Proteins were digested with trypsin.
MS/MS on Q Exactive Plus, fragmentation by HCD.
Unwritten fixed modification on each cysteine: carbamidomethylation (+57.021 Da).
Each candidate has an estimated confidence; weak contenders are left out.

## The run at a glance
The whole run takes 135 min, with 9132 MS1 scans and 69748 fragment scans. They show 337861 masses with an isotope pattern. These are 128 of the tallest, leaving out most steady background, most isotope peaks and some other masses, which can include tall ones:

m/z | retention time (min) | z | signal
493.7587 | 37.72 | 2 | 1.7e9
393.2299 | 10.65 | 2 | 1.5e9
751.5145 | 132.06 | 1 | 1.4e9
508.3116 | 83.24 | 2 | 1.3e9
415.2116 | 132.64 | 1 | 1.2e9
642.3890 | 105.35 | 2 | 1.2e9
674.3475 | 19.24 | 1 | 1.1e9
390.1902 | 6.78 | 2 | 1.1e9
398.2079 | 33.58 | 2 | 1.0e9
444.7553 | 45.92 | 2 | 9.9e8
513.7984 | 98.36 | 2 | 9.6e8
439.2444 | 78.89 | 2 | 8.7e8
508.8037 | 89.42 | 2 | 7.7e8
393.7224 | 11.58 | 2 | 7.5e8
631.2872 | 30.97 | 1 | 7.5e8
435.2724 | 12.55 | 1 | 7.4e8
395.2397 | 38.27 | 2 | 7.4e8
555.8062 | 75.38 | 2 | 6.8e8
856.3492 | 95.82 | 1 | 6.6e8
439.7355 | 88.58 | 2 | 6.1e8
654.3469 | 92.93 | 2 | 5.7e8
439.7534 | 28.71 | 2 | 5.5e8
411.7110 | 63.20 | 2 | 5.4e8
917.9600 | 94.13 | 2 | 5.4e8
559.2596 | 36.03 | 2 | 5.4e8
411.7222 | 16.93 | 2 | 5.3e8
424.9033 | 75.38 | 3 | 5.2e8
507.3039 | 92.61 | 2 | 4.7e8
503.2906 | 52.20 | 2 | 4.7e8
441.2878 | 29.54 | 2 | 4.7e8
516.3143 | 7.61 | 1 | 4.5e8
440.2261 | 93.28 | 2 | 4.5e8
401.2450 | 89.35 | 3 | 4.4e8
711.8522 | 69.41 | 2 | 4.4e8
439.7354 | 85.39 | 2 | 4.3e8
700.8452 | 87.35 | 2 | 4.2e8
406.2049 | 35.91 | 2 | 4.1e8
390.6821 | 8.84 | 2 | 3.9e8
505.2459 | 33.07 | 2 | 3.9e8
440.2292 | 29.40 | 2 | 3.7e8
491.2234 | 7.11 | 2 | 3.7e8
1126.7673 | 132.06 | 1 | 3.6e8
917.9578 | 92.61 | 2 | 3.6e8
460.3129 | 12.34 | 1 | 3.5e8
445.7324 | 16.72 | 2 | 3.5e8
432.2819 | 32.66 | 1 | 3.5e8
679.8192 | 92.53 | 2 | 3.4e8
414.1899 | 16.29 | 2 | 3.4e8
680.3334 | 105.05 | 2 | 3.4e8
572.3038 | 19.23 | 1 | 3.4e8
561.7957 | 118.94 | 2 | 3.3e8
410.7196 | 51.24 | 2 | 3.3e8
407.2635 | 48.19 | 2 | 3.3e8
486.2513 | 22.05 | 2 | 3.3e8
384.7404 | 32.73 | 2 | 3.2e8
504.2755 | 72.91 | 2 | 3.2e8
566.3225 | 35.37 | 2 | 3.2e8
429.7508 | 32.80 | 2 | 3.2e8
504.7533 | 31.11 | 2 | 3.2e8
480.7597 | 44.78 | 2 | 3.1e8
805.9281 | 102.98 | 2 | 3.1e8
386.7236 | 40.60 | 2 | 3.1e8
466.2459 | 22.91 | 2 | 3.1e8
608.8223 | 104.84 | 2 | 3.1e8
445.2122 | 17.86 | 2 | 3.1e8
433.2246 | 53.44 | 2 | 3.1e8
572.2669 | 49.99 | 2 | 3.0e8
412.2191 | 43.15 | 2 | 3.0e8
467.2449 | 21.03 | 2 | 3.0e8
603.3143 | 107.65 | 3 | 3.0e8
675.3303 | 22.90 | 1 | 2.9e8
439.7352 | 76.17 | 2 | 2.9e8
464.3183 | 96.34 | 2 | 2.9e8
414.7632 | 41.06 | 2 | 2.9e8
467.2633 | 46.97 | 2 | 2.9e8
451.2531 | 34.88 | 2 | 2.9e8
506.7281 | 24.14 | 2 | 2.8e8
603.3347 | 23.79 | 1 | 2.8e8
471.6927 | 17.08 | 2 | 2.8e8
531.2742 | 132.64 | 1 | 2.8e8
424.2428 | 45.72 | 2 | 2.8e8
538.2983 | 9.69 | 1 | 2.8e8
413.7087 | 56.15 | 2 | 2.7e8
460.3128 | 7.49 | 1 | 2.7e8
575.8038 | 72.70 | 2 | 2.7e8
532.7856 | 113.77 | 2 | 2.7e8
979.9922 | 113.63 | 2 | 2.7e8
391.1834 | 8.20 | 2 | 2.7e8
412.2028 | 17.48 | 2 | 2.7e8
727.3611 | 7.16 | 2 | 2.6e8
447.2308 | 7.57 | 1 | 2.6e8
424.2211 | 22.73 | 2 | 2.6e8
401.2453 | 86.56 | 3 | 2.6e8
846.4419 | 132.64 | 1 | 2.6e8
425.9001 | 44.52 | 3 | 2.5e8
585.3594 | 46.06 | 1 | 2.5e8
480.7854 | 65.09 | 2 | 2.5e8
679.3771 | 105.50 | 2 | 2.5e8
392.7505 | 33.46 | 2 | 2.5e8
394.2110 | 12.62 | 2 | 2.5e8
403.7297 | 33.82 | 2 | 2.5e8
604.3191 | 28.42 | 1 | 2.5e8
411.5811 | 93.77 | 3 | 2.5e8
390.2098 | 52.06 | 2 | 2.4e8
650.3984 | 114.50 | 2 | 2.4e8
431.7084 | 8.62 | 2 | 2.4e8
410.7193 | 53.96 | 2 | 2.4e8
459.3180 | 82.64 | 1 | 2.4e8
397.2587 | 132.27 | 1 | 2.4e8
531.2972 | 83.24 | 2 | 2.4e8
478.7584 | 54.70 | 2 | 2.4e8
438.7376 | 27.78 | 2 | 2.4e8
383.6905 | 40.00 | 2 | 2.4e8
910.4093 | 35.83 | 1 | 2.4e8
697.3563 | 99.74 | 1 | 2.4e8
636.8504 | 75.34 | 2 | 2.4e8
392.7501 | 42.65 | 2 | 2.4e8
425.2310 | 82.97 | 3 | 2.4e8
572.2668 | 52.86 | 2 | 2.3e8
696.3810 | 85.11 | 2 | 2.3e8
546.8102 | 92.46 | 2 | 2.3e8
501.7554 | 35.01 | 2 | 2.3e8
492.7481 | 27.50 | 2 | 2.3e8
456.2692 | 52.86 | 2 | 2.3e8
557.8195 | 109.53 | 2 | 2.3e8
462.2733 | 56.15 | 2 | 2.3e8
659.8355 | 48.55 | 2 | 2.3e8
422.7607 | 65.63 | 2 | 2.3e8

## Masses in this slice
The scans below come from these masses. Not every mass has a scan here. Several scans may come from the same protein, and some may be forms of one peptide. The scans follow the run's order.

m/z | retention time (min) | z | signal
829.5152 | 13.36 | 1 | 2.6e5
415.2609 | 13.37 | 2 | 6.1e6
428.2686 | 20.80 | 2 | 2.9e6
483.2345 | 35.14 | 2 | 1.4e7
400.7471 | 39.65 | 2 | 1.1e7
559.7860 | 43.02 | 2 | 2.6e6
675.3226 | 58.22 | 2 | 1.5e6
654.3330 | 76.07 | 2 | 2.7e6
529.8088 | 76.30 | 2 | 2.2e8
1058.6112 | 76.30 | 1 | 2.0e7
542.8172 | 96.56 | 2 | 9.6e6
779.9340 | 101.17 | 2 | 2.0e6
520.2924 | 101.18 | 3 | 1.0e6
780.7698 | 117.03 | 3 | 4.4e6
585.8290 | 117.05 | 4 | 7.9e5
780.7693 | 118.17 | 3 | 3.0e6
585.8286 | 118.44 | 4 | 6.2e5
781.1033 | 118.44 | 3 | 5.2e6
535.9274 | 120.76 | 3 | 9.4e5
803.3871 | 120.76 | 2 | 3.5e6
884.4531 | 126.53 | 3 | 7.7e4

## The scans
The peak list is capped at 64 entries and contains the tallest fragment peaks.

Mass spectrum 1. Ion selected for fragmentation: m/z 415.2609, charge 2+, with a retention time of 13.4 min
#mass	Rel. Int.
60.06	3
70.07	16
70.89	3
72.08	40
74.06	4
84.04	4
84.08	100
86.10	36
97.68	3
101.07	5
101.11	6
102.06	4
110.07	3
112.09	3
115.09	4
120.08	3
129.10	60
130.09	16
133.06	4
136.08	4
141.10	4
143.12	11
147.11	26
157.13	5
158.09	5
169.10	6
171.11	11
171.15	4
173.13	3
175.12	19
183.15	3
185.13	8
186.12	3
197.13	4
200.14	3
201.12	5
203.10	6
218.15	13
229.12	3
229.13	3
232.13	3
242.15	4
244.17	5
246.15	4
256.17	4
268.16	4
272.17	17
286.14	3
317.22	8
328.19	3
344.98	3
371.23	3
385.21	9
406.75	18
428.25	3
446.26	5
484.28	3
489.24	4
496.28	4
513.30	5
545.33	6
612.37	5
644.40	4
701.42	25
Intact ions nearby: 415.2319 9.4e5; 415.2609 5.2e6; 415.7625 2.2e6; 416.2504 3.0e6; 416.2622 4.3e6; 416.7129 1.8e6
Candidate peptides: {"KGVVEVAK": "99%"}
What each peak is: V immonium at 72.08, E-H2O immonium at 84.04, K-NH3 immonium at 84.08, a1 at 101.11, E immonium at 102.06, y1-H2O at 129.10, y1-NH3 at 130.09, y1 at 147.11, b2-NH3 at 169.10, b2 at 186.12, y2-H2O at 200.14, y2-NH3 at 201.12, y2 at 218.15, int. GVV at 256.17, b3-NH3 at 268.16, y3 at 317.22, int. VVE at 328.19, int. GVVE at 385.21, precursor-NH3²⁺ at 406.75, y4-H2O at 428.25, y4 at 446.26, b5-NH3 at 496.28, b5 at 513.30, y5 at 545.33, b6 at 612.37, y6 at 644.40, y7 at 701.42

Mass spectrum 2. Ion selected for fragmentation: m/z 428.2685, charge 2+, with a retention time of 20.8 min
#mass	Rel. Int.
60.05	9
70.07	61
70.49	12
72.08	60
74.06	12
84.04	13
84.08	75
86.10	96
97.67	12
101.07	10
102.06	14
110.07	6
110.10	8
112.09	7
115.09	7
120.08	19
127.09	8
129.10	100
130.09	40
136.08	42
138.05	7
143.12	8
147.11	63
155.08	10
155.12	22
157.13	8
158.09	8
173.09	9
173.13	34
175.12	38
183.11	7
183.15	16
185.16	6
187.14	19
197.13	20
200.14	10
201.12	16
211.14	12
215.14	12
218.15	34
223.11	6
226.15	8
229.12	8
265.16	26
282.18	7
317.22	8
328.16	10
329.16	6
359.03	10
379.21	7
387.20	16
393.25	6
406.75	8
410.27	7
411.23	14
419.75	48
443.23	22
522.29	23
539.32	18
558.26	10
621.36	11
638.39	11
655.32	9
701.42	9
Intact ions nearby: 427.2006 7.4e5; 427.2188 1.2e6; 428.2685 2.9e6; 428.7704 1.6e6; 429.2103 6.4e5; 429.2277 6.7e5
Against scan 1, this peptide measures about 26.02 Da heavier. Shared peaks include that scan's y1, y2, y3 and y7. Moved by the same mass: that scan's b5 to 539.32, b6 to 638.39.
Candidate peptides: {"(+26)-KGVVEVAK": "90%"}
What each peak is: V immonium at 72.08, E-H2O immonium at 84.04, K-NH3 immonium at 84.08, E immonium at 102.06, y1-H2O at 129.10, y1-NH3 at 130.09, y1 at 147.11, b1 at 155.12, b4-NH3²⁺ at 197.13, y2-H2O at 200.14, y2-NH3 at 201.12, y2 at 218.15, y3 at 317.22, b4-NH3 at 393.25, b4 at 410.27, precursor-NH3²⁺ at 419.75, b5-NH3 at 522.29, b5 at 539.32, b6-NH3 at 621.36, b6 at 638.39, y7 at 701.42

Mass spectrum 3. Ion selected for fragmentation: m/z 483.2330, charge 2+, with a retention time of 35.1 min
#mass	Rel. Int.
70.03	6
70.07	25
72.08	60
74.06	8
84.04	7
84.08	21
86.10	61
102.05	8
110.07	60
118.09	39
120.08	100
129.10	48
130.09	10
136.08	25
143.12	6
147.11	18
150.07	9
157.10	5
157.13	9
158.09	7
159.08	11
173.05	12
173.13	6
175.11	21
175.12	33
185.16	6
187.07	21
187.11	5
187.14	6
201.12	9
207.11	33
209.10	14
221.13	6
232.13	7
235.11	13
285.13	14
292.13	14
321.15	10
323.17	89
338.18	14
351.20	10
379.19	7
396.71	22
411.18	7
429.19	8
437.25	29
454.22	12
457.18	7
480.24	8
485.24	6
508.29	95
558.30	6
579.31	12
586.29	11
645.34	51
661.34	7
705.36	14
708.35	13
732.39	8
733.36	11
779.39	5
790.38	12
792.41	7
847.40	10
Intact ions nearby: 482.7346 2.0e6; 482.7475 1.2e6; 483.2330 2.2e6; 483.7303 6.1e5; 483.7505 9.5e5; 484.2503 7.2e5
Candidate peptides: {"AN(deam)AEVEGFK": "95%"}
What each peak is: V immonium at 72.08, E-H2O immonium at 84.04, K-NH3 immonium at 84.08, E immonium at 102.05, F immonium at 120.08, y1-H2O at 129.10, y1-NH3 at 130.09, y1 at 147.11, a2 at 159.08, b2 at 187.07, y3 at 351.20, y4 at 480.24, y5 at 579.31, y6 at 708.35, y7 at 779.39

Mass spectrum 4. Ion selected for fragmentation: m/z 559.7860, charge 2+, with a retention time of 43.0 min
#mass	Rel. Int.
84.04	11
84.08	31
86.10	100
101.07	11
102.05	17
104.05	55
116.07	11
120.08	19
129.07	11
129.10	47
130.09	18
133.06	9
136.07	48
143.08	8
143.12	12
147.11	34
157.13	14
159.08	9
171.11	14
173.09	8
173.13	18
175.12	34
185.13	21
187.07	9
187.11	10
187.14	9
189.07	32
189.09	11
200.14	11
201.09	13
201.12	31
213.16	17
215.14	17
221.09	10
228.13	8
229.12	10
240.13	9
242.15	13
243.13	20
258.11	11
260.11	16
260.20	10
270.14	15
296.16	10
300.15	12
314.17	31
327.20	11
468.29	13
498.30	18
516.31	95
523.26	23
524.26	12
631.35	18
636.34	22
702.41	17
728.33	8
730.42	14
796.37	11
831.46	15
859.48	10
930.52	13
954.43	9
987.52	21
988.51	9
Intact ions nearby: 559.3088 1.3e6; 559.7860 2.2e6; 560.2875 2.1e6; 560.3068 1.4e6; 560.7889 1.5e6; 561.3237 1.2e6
Candidate peptides: {"MGAEVYHALK": "99%"}
What each peak is: E-H2O immonium at 84.04, K-NH3 immonium at 84.08, L/I immonium at 86.10, E immonium at 102.05, M immonium at 104.05, y1-H2O at 129.10, y1-NH3 at 130.09, Y immonium at 136.07, y1 at 147.11, b2 at 189.07, int. GAE at 258.11, b3 at 260.11, y2 at 260.20, int. AEV at 300.15, y4 at 468.29, y5 at 631.35, y6 at 730.42, y9 at 987.52

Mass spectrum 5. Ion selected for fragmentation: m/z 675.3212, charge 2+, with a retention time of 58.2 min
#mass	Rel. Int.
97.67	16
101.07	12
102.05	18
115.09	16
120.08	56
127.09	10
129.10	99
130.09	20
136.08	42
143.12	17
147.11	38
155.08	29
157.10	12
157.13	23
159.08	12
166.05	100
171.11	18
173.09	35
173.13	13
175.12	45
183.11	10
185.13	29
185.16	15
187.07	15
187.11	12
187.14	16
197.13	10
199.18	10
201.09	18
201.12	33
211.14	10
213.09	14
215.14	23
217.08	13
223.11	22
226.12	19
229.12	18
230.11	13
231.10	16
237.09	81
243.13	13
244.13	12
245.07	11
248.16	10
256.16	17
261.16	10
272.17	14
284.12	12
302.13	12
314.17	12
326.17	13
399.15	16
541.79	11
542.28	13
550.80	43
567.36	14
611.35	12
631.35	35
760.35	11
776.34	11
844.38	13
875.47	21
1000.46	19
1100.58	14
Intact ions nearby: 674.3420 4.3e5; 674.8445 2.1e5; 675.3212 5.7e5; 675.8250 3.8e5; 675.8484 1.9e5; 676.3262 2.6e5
Candidate peptides: {"GVVLGM(ox)DDDGIGGK isolated at M+1": "40%"}
What each peak is: a2 at 129.10, y1-NH3 at 130.09, y1 at 147.11, b2 at 157.10, y2-NH3 at 187.11, y3-NH3 at 244.13, b3 at 256.16, y3 at 261.16, y8 at 776.34

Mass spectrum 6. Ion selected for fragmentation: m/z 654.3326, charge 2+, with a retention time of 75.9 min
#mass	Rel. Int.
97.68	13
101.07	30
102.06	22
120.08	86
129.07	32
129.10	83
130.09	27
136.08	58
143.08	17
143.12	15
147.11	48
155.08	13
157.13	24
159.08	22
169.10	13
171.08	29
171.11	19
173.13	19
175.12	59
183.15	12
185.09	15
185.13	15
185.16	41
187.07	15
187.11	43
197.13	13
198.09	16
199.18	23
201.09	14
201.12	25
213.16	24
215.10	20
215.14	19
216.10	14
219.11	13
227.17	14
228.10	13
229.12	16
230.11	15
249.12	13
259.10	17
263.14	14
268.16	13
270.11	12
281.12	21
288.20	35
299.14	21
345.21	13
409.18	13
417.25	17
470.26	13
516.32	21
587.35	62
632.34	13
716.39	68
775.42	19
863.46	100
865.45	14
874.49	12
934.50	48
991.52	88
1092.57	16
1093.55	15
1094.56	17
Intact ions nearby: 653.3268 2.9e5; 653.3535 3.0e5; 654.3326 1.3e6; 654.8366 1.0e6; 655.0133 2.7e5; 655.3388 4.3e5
Candidate peptides: {"GASTGAFEAVELR": "99%"}
What each peak is: a2 at 101.07, E immonium at 102.06, F immonium at 120.08, b2 at 129.07, int. AV-CO at 143.12, int. AS at 159.08, int. AV at 171.11, y1 at 175.12, b3-H2O at 198.09, int. EA at 201.09, int. VE-CO at 201.12, b3 at 216.10, int. AF at 219.11, int. VE at 229.12, int. TGA at 230.11, y2 at 288.20, b4-H2O at 299.14, y3 at 417.25, y4 at 516.32, y5 at 587.35, y6 at 716.39, y7 at 863.46, y8 at 934.50, y9 at 991.52, y10 at 1092.57

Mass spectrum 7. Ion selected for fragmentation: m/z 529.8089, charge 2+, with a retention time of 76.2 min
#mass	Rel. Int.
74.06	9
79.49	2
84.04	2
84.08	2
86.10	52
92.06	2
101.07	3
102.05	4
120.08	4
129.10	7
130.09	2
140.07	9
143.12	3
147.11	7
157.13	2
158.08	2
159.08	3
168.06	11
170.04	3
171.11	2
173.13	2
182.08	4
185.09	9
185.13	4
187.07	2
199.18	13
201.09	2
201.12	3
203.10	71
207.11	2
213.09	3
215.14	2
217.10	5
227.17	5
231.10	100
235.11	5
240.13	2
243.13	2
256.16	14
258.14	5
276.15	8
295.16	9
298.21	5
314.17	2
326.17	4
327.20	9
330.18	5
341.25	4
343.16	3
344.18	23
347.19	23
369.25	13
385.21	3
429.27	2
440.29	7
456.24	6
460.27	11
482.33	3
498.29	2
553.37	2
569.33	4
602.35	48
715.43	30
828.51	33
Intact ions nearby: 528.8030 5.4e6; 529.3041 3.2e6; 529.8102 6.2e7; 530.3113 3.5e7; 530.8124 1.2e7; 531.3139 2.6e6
Candidate peptides: {"TELIAAIAEK": "99%"}
What each peak is: a1 at 74.06, E-H2O immonium at 84.04, K-NH3 immonium at 84.08, L/I immonium at 86.10, E immonium at 102.05, y1-H2O at 129.10, y1-NH3 at 130.09, y1 at 147.11, int. IA-CO at 157.13, int. IA at 185.13, int. LI-CO at 199.18, int. AE at 201.09, a2 at 203.10, b2-H2O at 213.09, int. EL-CO at 215.14, int. LI at 227.17, b2 at 231.10, int. EL at 243.13, int. IAA at 256.16, y2-H2O at 258.14, y2 at 276.15, int. LIA at 298.21, int. IAE at 314.17, b3-H2O at 326.17, int. AAIA at 327.20, b3 at 344.18, y3 at 347.19, int. LIAA at 369.25, int. AIAE at 385.21, y4 at 460.27, y6 at 602.35, y7 at 715.43, y8 at 828.51

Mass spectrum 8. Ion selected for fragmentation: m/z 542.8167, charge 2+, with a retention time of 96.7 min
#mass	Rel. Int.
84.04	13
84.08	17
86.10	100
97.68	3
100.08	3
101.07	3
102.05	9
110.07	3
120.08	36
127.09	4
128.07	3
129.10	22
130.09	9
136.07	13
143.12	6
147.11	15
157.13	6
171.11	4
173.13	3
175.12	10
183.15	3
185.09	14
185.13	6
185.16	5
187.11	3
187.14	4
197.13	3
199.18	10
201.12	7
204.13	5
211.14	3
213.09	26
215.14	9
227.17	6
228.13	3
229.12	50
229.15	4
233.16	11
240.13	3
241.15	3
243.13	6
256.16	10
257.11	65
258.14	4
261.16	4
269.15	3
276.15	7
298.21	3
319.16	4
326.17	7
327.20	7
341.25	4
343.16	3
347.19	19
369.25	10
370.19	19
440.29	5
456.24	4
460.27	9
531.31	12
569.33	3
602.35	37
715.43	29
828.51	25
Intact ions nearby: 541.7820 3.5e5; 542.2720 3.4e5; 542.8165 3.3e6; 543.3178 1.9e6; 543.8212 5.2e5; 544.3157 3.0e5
Against scan 7, this peptide measures about 26.02 Da heavier. Shared peaks include scan 7's y1, y2, y3, y4, y6, y7 and y8. Moved by the same mass: scan 7's b2 to 257.11, b3 to 370.19.
Candidate peptides: {"(+26)-TELIAAIAEK": "80%"}
What each peak is: E-H2O immonium at 84.04, K-NH3 immonium at 84.08, L/I immonium at 86.10, a1 at 100.08, E immonium at 102.05, b1 at 128.07, y1-H2O at 129.10, y1-NH3 at 130.09, y1 at 147.11, int. IA-CO at 157.13, int. IA at 185.13, int. LI-CO at 199.18, int. EL-CO at 215.14, int. LI at 227.17, a2 at 229.12, int. EL at 243.13, int. IAA at 256.16, b2 at 257.11, y2-H2O at 258.14, y2 at 276.15, int. LIA at 298.21, int. AAIA at 327.20, y3 at 347.19, int. LIAA at 369.25, b3 at 370.19, y4 at 460.27, y5 at 531.31, y6 at 602.35, y7 at 715.43, y8 at 828.51

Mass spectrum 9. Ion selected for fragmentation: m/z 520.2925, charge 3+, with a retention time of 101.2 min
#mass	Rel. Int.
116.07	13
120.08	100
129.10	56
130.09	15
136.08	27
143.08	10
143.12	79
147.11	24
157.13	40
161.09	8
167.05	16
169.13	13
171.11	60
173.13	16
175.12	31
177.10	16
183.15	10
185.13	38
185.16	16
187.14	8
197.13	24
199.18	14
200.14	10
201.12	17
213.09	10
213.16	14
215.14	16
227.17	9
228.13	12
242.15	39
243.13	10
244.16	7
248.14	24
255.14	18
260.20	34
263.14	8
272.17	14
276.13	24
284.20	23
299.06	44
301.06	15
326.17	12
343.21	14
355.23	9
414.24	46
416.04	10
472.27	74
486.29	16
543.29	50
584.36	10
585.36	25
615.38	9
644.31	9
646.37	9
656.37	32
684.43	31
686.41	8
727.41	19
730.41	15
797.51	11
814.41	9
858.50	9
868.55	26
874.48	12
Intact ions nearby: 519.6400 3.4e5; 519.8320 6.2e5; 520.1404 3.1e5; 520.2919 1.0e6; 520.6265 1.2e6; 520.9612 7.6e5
Candidate peptides: {"LAATGVTAFALEAAPR": "99%"}
What each peak is: F immonium at 120.08, a2 at 157.13, y1 at 175.12, b2 at 185.13, y2-NH3 at 255.14, y2 at 272.17, y3 at 343.21, y4 at 414.24, y5 at 543.29, y6 at 656.37, y7 at 727.41, y8 at 874.48

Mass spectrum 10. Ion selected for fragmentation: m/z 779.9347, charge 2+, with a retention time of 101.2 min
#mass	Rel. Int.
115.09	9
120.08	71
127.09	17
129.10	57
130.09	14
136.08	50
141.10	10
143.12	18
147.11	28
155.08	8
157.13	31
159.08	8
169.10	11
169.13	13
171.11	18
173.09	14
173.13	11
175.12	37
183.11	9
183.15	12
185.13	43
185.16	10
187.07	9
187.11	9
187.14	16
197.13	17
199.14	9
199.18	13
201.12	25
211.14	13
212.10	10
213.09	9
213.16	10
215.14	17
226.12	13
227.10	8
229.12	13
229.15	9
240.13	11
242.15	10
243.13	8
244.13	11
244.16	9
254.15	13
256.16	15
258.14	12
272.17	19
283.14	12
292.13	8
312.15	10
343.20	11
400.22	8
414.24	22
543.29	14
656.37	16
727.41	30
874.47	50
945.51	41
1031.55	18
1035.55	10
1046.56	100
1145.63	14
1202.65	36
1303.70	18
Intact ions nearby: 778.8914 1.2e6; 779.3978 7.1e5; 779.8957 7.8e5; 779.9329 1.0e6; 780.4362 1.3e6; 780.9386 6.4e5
Same neutral mass as scan 9, in a different charge state and at about the same time. Shared peaks include scan 9's b2, y1, y2, y5, y6, y7 and y8.
Candidate peptides: {"LAATGVTAFALEAAPR": "99%"}
What each peak is: F immonium at 120.08, int. AP-CO at 141.10, int. AT-H2O at 155.08, a2 at 157.13, int. TG at 159.08, int. AP at 169.10, int. AT at 173.09, int. VT-CO at 173.13, y1 at 175.12, int. VT-H2O at 183.11, b2 at 185.13, int. VT at 201.12, int. AAT-H2O at 226.12, int. AAP at 240.13, int. AAT at 244.13, b3 at 256.16, int. TGV at 258.14, y2 at 272.17, y5 at 543.29, y6 at 656.37, y7 at 727.41, y8 at 874.47, y9 at 945.51, y10 at 1046.56, y12 at 1202.65, y13 at 1303.70

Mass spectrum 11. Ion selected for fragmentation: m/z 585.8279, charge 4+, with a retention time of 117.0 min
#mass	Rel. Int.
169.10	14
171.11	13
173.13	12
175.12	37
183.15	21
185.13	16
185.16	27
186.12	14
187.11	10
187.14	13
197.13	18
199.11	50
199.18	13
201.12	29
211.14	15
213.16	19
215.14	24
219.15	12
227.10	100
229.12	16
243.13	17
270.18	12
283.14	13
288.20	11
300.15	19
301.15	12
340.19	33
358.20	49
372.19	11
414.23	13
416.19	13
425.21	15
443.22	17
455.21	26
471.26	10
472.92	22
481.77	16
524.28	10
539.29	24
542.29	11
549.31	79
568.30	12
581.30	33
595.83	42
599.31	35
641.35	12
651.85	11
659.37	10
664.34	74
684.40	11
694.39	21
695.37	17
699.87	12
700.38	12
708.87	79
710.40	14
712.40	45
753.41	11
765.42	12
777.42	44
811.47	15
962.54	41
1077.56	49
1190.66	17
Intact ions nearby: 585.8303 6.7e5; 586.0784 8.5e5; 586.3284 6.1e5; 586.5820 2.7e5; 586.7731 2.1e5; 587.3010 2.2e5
Candidate peptides: {"TGAAAAVGLVLPELN(deam)GKLDGFAVR": "99%"}
What each peak is: int. AV at 171.11, y1 at 175.12, int. LP-CO at 183.15, int. LV-CO at 185.16, int. GK at 186.12, int. PE-CO at 199.11, int. LN(deam)-CO at 201.12, int. LP at 211.14, int. LV at 213.16, int. EL-CO at 215.14, int. PE at 227.10, int. LN(deam) at 229.12, int. EL at 243.13, int. VGL at 270.18, b4-H2O at 283.14, b4 at 301.15, int. LPE at 340.19, b5 at 372.19, int. LN(deam)GK at 414.23, b6-H2O at 425.21, b6 at 443.22, int. PELN(deam) at 455.21, y13³⁺ at 472.92, y9²⁺ at 481.77, b7-H2O at 524.28, y10²⁺ at 539.29, b7 at 542.29, y5 at 549.31, b8-H2O at 581.30, y11²⁺ at 595.83, b8 at 599.31, y6 at 664.34, a9 at 684.40, b9-H2O at 694.39, y13-H2O²⁺ at 699.87, y13-H2O²⁺+i at 700.38, y13²⁺ at 708.87, b9 at 712.40, y14²⁺ at 765.42, y7 at 777.42, b10 at 811.47, y9 at 962.54, y10 at 1077.56, y11 at 1190.66

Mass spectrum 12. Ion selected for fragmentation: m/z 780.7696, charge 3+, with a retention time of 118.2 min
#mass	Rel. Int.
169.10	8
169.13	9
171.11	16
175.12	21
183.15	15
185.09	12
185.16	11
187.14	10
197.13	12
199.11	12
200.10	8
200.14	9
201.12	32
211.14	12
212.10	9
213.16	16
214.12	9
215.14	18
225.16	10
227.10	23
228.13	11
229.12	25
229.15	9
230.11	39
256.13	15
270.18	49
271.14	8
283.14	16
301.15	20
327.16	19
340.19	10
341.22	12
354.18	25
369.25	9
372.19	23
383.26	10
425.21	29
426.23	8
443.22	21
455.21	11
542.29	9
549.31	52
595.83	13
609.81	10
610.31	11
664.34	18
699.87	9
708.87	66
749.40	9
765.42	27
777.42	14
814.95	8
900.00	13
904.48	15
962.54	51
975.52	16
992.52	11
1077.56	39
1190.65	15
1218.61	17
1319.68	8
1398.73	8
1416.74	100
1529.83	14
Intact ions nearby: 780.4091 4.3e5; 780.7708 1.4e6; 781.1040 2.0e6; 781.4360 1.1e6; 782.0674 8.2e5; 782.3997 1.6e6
Same neutral mass as scan 11, in a different charge state. The peaks in common include that scan's y6, y7, y9, y10, y11, y11²⁺, y13²⁺ and y14²⁺.
Candidate peptides: {"TGAAAAVGLVLPELN(deam)GKLDGFAVR": "99%"}
What each peak is: int. AV at 171.11, y1 at 175.12, int. LP-CO at 183.15, int. LV-CO at 185.16, int. PE-CO at 199.11, int. GAA at 200.10, int. LN(deam)-CO at 201.12, int. LP at 211.14, b3-H2O at 212.10, int. LV at 213.16, int. AAA at 214.12, int. PE at 227.10, int. AVG at 228.13, int. LN(deam) at 229.12, b3 at 230.11, int. VGL at 270.18, int. GAAA at 271.14, b4-H2O at 283.14, b4 at 301.15, int. LPE at 340.19, int. AVGL at 341.22, b5-H2O at 354.18, int. VGLV at 369.25, b5 at 372.19, int. GLVL at 383.26, b6-H2O at 425.21, b6 at 443.22, int. PELN(deam) at 455.21, b7 at 542.29, y5 at 549.31, y11²⁺ at 595.83, y6 at 664.34, y13-H2O²⁺ at 699.87, y13²⁺ at 708.87, y14²⁺ at 765.42, y7 at 777.42, y15²⁺ at 814.95, y17²⁺ at 900.00, y9 at 962.54, y10 at 1077.56, y11 at 1190.65, y12 at 1319.68, y13-H2O at 1398.73, y13 at 1416.74, y14 at 1529.83

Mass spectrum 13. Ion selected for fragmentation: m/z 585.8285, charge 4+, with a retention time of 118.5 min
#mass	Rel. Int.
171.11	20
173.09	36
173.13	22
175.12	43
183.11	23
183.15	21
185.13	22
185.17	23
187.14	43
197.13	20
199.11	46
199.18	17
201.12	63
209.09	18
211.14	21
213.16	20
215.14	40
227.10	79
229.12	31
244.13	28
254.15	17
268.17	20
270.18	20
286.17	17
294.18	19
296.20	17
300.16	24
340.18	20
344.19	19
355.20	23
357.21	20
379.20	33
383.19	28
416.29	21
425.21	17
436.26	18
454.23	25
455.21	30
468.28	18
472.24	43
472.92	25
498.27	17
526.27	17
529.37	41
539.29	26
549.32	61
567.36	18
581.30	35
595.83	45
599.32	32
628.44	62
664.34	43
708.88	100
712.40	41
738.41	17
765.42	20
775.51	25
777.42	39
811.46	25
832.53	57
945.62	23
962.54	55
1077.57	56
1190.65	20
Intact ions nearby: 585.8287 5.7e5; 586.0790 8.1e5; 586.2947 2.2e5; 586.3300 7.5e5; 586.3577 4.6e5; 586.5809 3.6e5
The same neutral mass as scan 12, in a different charge state and at about the same time. Recurring here: scan 12's y6, y7, y9, y10, y11, y11²⁺, y13²⁺ and y14²⁺.
Candidate peptides: {"TGAAAAVGLVLPELN(deam)GKLDGFAVR": "90%"}
What each peak is: y1 at 175.12, int. VGL at 270.18, int. LPE at 340.18, int. KLD at 357.21, b6-H2O at 425.21, int. PELN(deam) at 455.21, y13³⁺ at 472.92, y10²⁺ at 539.29, y5 at 549.32, b8-H2O at 581.30, y11²⁺ at 595.83, b8 at 599.32, y6 at 664.34, y13²⁺ at 708.88, b9 at 712.40, y14²⁺ at 765.42, y7 at 777.42, b10 at 811.46, y9 at 962.54, y10 at 1077.57, y11 at 1190.65

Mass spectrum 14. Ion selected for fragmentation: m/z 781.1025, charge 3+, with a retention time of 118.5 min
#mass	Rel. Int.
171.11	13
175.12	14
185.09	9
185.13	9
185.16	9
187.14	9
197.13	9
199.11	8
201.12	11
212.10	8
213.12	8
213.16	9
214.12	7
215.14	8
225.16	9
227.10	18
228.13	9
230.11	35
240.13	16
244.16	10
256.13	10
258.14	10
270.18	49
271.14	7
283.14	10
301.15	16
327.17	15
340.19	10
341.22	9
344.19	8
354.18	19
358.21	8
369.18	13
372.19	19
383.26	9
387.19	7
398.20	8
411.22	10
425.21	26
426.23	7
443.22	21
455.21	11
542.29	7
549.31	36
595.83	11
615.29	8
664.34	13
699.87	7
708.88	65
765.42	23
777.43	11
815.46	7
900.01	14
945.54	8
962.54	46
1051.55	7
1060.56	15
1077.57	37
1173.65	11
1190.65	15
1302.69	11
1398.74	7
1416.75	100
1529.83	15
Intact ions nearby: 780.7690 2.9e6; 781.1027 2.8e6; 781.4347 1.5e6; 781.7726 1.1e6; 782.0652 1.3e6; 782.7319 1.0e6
Candidate peptides: {"TGAAAAVGLVLPELN(deam)GKLDGFAVR isolated at M+1": "90%"}
What each peak is: int. AV at 171.11, y1 at 175.12, int. LV-CO at 185.16, int. PE-CO at 199.11, b3-H2O at 212.10, int. LV at 213.16, int. AAA at 214.12, int. PE at 227.10, int. AVG at 228.13, b3 at 230.11, int. VGL at 270.18, int. GAAA at 271.14, b4-H2O at 283.14, b4 at 301.15, int. LPE at 340.19, int. AVGL at 341.22, a5 at 344.19, b5-H2O at 354.18, b5 at 372.19, int. GLVL at 383.26, b6-H2O at 425.21, b6 at 443.22, int. PELN(deam) at 455.21, b7 at 542.29, y5 at 549.31, y11²⁺ at 595.83, y6 at 664.34, y13-H2O²⁺ at 699.87, y13²⁺ at 708.88, y14²⁺ at 765.42, y7 at 777.43, y17²⁺ at 900.01, y9 at 962.54, y10 at 1077.57, y11 at 1190.65, y13-H2O at 1398.74, y13 at 1416.75, y14 at 1529.83

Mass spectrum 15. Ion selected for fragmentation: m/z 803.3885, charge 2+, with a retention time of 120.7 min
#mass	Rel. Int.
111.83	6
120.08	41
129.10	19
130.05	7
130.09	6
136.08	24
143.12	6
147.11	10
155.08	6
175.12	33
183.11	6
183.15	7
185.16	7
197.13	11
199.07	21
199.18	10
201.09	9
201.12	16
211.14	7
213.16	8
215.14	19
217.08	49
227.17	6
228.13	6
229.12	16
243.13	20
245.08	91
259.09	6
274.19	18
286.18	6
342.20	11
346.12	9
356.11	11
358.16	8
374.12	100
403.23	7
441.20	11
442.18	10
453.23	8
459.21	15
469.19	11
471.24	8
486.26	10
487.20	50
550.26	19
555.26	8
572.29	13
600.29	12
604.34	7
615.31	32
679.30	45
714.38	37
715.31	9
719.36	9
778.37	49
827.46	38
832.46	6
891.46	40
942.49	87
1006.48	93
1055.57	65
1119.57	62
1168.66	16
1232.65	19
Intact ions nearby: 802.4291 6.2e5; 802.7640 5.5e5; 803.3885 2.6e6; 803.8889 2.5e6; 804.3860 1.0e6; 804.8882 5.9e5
Candidate peptides: {"DEELLDLVEM(ox)EVR": "99%"}
What each peak is: y1 at 175.12, int. LV-CO at 185.16, int. LL-CO at 199.18, int. LD-CO at 201.12, int. LV at 213.16, int. EL-CO at 215.14, a2 at 217.08, int. LL at 227.17, int. LD at 229.12, int. EL at 243.13, b2 at 245.08, int. EE at 259.09, y2 at 274.19, int. LLD at 342.20, a3 at 346.12, b3-H2O at 356.11, b3 at 374.12, y3 at 403.23, a4 at 459.21, b4-H2O at 469.19, int. ELLD at 471.24, y4-CH4SO at 486.26, b4 at 487.20, y4 at 550.26, a5 at 572.29, b5 at 600.29, y5-CH4SO at 615.31, y5 at 679.30, y6-CH4SO at 714.38, b6 at 715.31, y6 at 778.37, y7-CH4SO at 827.46, y7 at 891.46, y8-CH4SO at 942.49, y8 at 1006.48, y9-CH4SO at 1055.57, y9 at 1119.57, y10-CH4SO at 1168.66, y10 at 1232.65

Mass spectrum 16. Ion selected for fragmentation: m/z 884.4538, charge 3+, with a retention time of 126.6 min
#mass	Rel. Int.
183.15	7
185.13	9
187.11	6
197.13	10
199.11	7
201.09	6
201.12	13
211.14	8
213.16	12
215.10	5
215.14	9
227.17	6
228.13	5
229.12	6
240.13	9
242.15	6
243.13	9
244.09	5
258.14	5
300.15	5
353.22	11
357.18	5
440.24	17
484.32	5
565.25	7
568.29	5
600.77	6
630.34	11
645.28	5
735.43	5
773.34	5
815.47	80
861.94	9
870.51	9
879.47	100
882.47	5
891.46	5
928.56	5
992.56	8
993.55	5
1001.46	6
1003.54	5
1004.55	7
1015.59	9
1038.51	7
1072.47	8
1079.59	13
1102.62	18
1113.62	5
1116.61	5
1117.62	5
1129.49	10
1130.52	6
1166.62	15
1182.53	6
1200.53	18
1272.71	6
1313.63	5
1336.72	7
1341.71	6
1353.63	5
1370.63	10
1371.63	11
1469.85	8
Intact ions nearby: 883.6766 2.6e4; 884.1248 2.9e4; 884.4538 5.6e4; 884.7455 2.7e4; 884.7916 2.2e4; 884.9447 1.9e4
Candidate peptides: {"VDTEAEQDLAGALGISSIPTLM(ox)VFR isolated at M+2": "98%"}
What each peak is: a2 at 187.11, b2 at 215.10, int. GIS-H2O at 240.13, int. LAG at 242.15, int. GIS at 258.14, int. DLA at 300.15, int. QDL at 357.18, y7²⁺ at 440.24, y4 at 568.29, b6 at 645.28, b7 at 773.34, y7-CH4SO at 815.47, y7 at 879.47, y8-CH4SO at 928.56, y8 at 992.56, b9 at 1001.46, y9-CH4SO at 1015.59, b10 at 1072.47, y9 at 1079.59, y10-CH4SO at 1102.62, b11 at 1129.49, y10 at 1166.62, b12-H2O at 1182.53, b12 at 1200.53, b13 at 1313.63, y12 at 1336.72, b14-NH3 at 1353.63, b14 at 1370.63, b14+i at 1371.63

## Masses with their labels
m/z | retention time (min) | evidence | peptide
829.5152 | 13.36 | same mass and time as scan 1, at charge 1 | KGVVEVAK
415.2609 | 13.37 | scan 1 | KGVVEVAK
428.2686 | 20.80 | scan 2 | (+26)-KGVVEVAK
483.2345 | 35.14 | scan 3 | AN(deam)AEVEGFK
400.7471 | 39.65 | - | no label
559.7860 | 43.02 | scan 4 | MGAEVYHALK
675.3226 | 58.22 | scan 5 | GVVLGM(ox)DDDGIGGK isolated at M+1 (only a guess)
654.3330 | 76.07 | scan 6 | GASTGAFEAVELR
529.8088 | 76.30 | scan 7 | TELIAAIAEK
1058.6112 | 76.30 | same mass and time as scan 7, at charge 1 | TELIAAIAEK
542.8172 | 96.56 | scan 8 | (+26)-TELIAAIAEK (uncertain)
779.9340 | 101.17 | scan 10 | LAATGVTAFALEAAPR
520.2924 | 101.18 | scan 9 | LAATGVTAFALEAAPR
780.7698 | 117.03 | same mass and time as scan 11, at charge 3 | TGAAAAVGLVLPELN(deam)GKLDGFAVR
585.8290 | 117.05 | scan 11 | TGAAAAVGLVLPELN(deam)GKLDGFAVR
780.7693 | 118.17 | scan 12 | TGAAAAVGLVLPELN(deam)GKLDGFAVR
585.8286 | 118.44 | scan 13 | TGAAAAVGLVLPELN(deam)GKLDGFAVR
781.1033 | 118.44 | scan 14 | TGAAAAVGLVLPELN(deam)GKLDGFAVR isolated at M+1
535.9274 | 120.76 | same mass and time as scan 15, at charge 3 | DEELLDLVEM(ox)EVR
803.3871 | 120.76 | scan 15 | DEELLDLVEM(ox)EVR
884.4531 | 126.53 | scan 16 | VDTEAEQDLAGALGISSIPTLM(ox)VFR isolated at M+2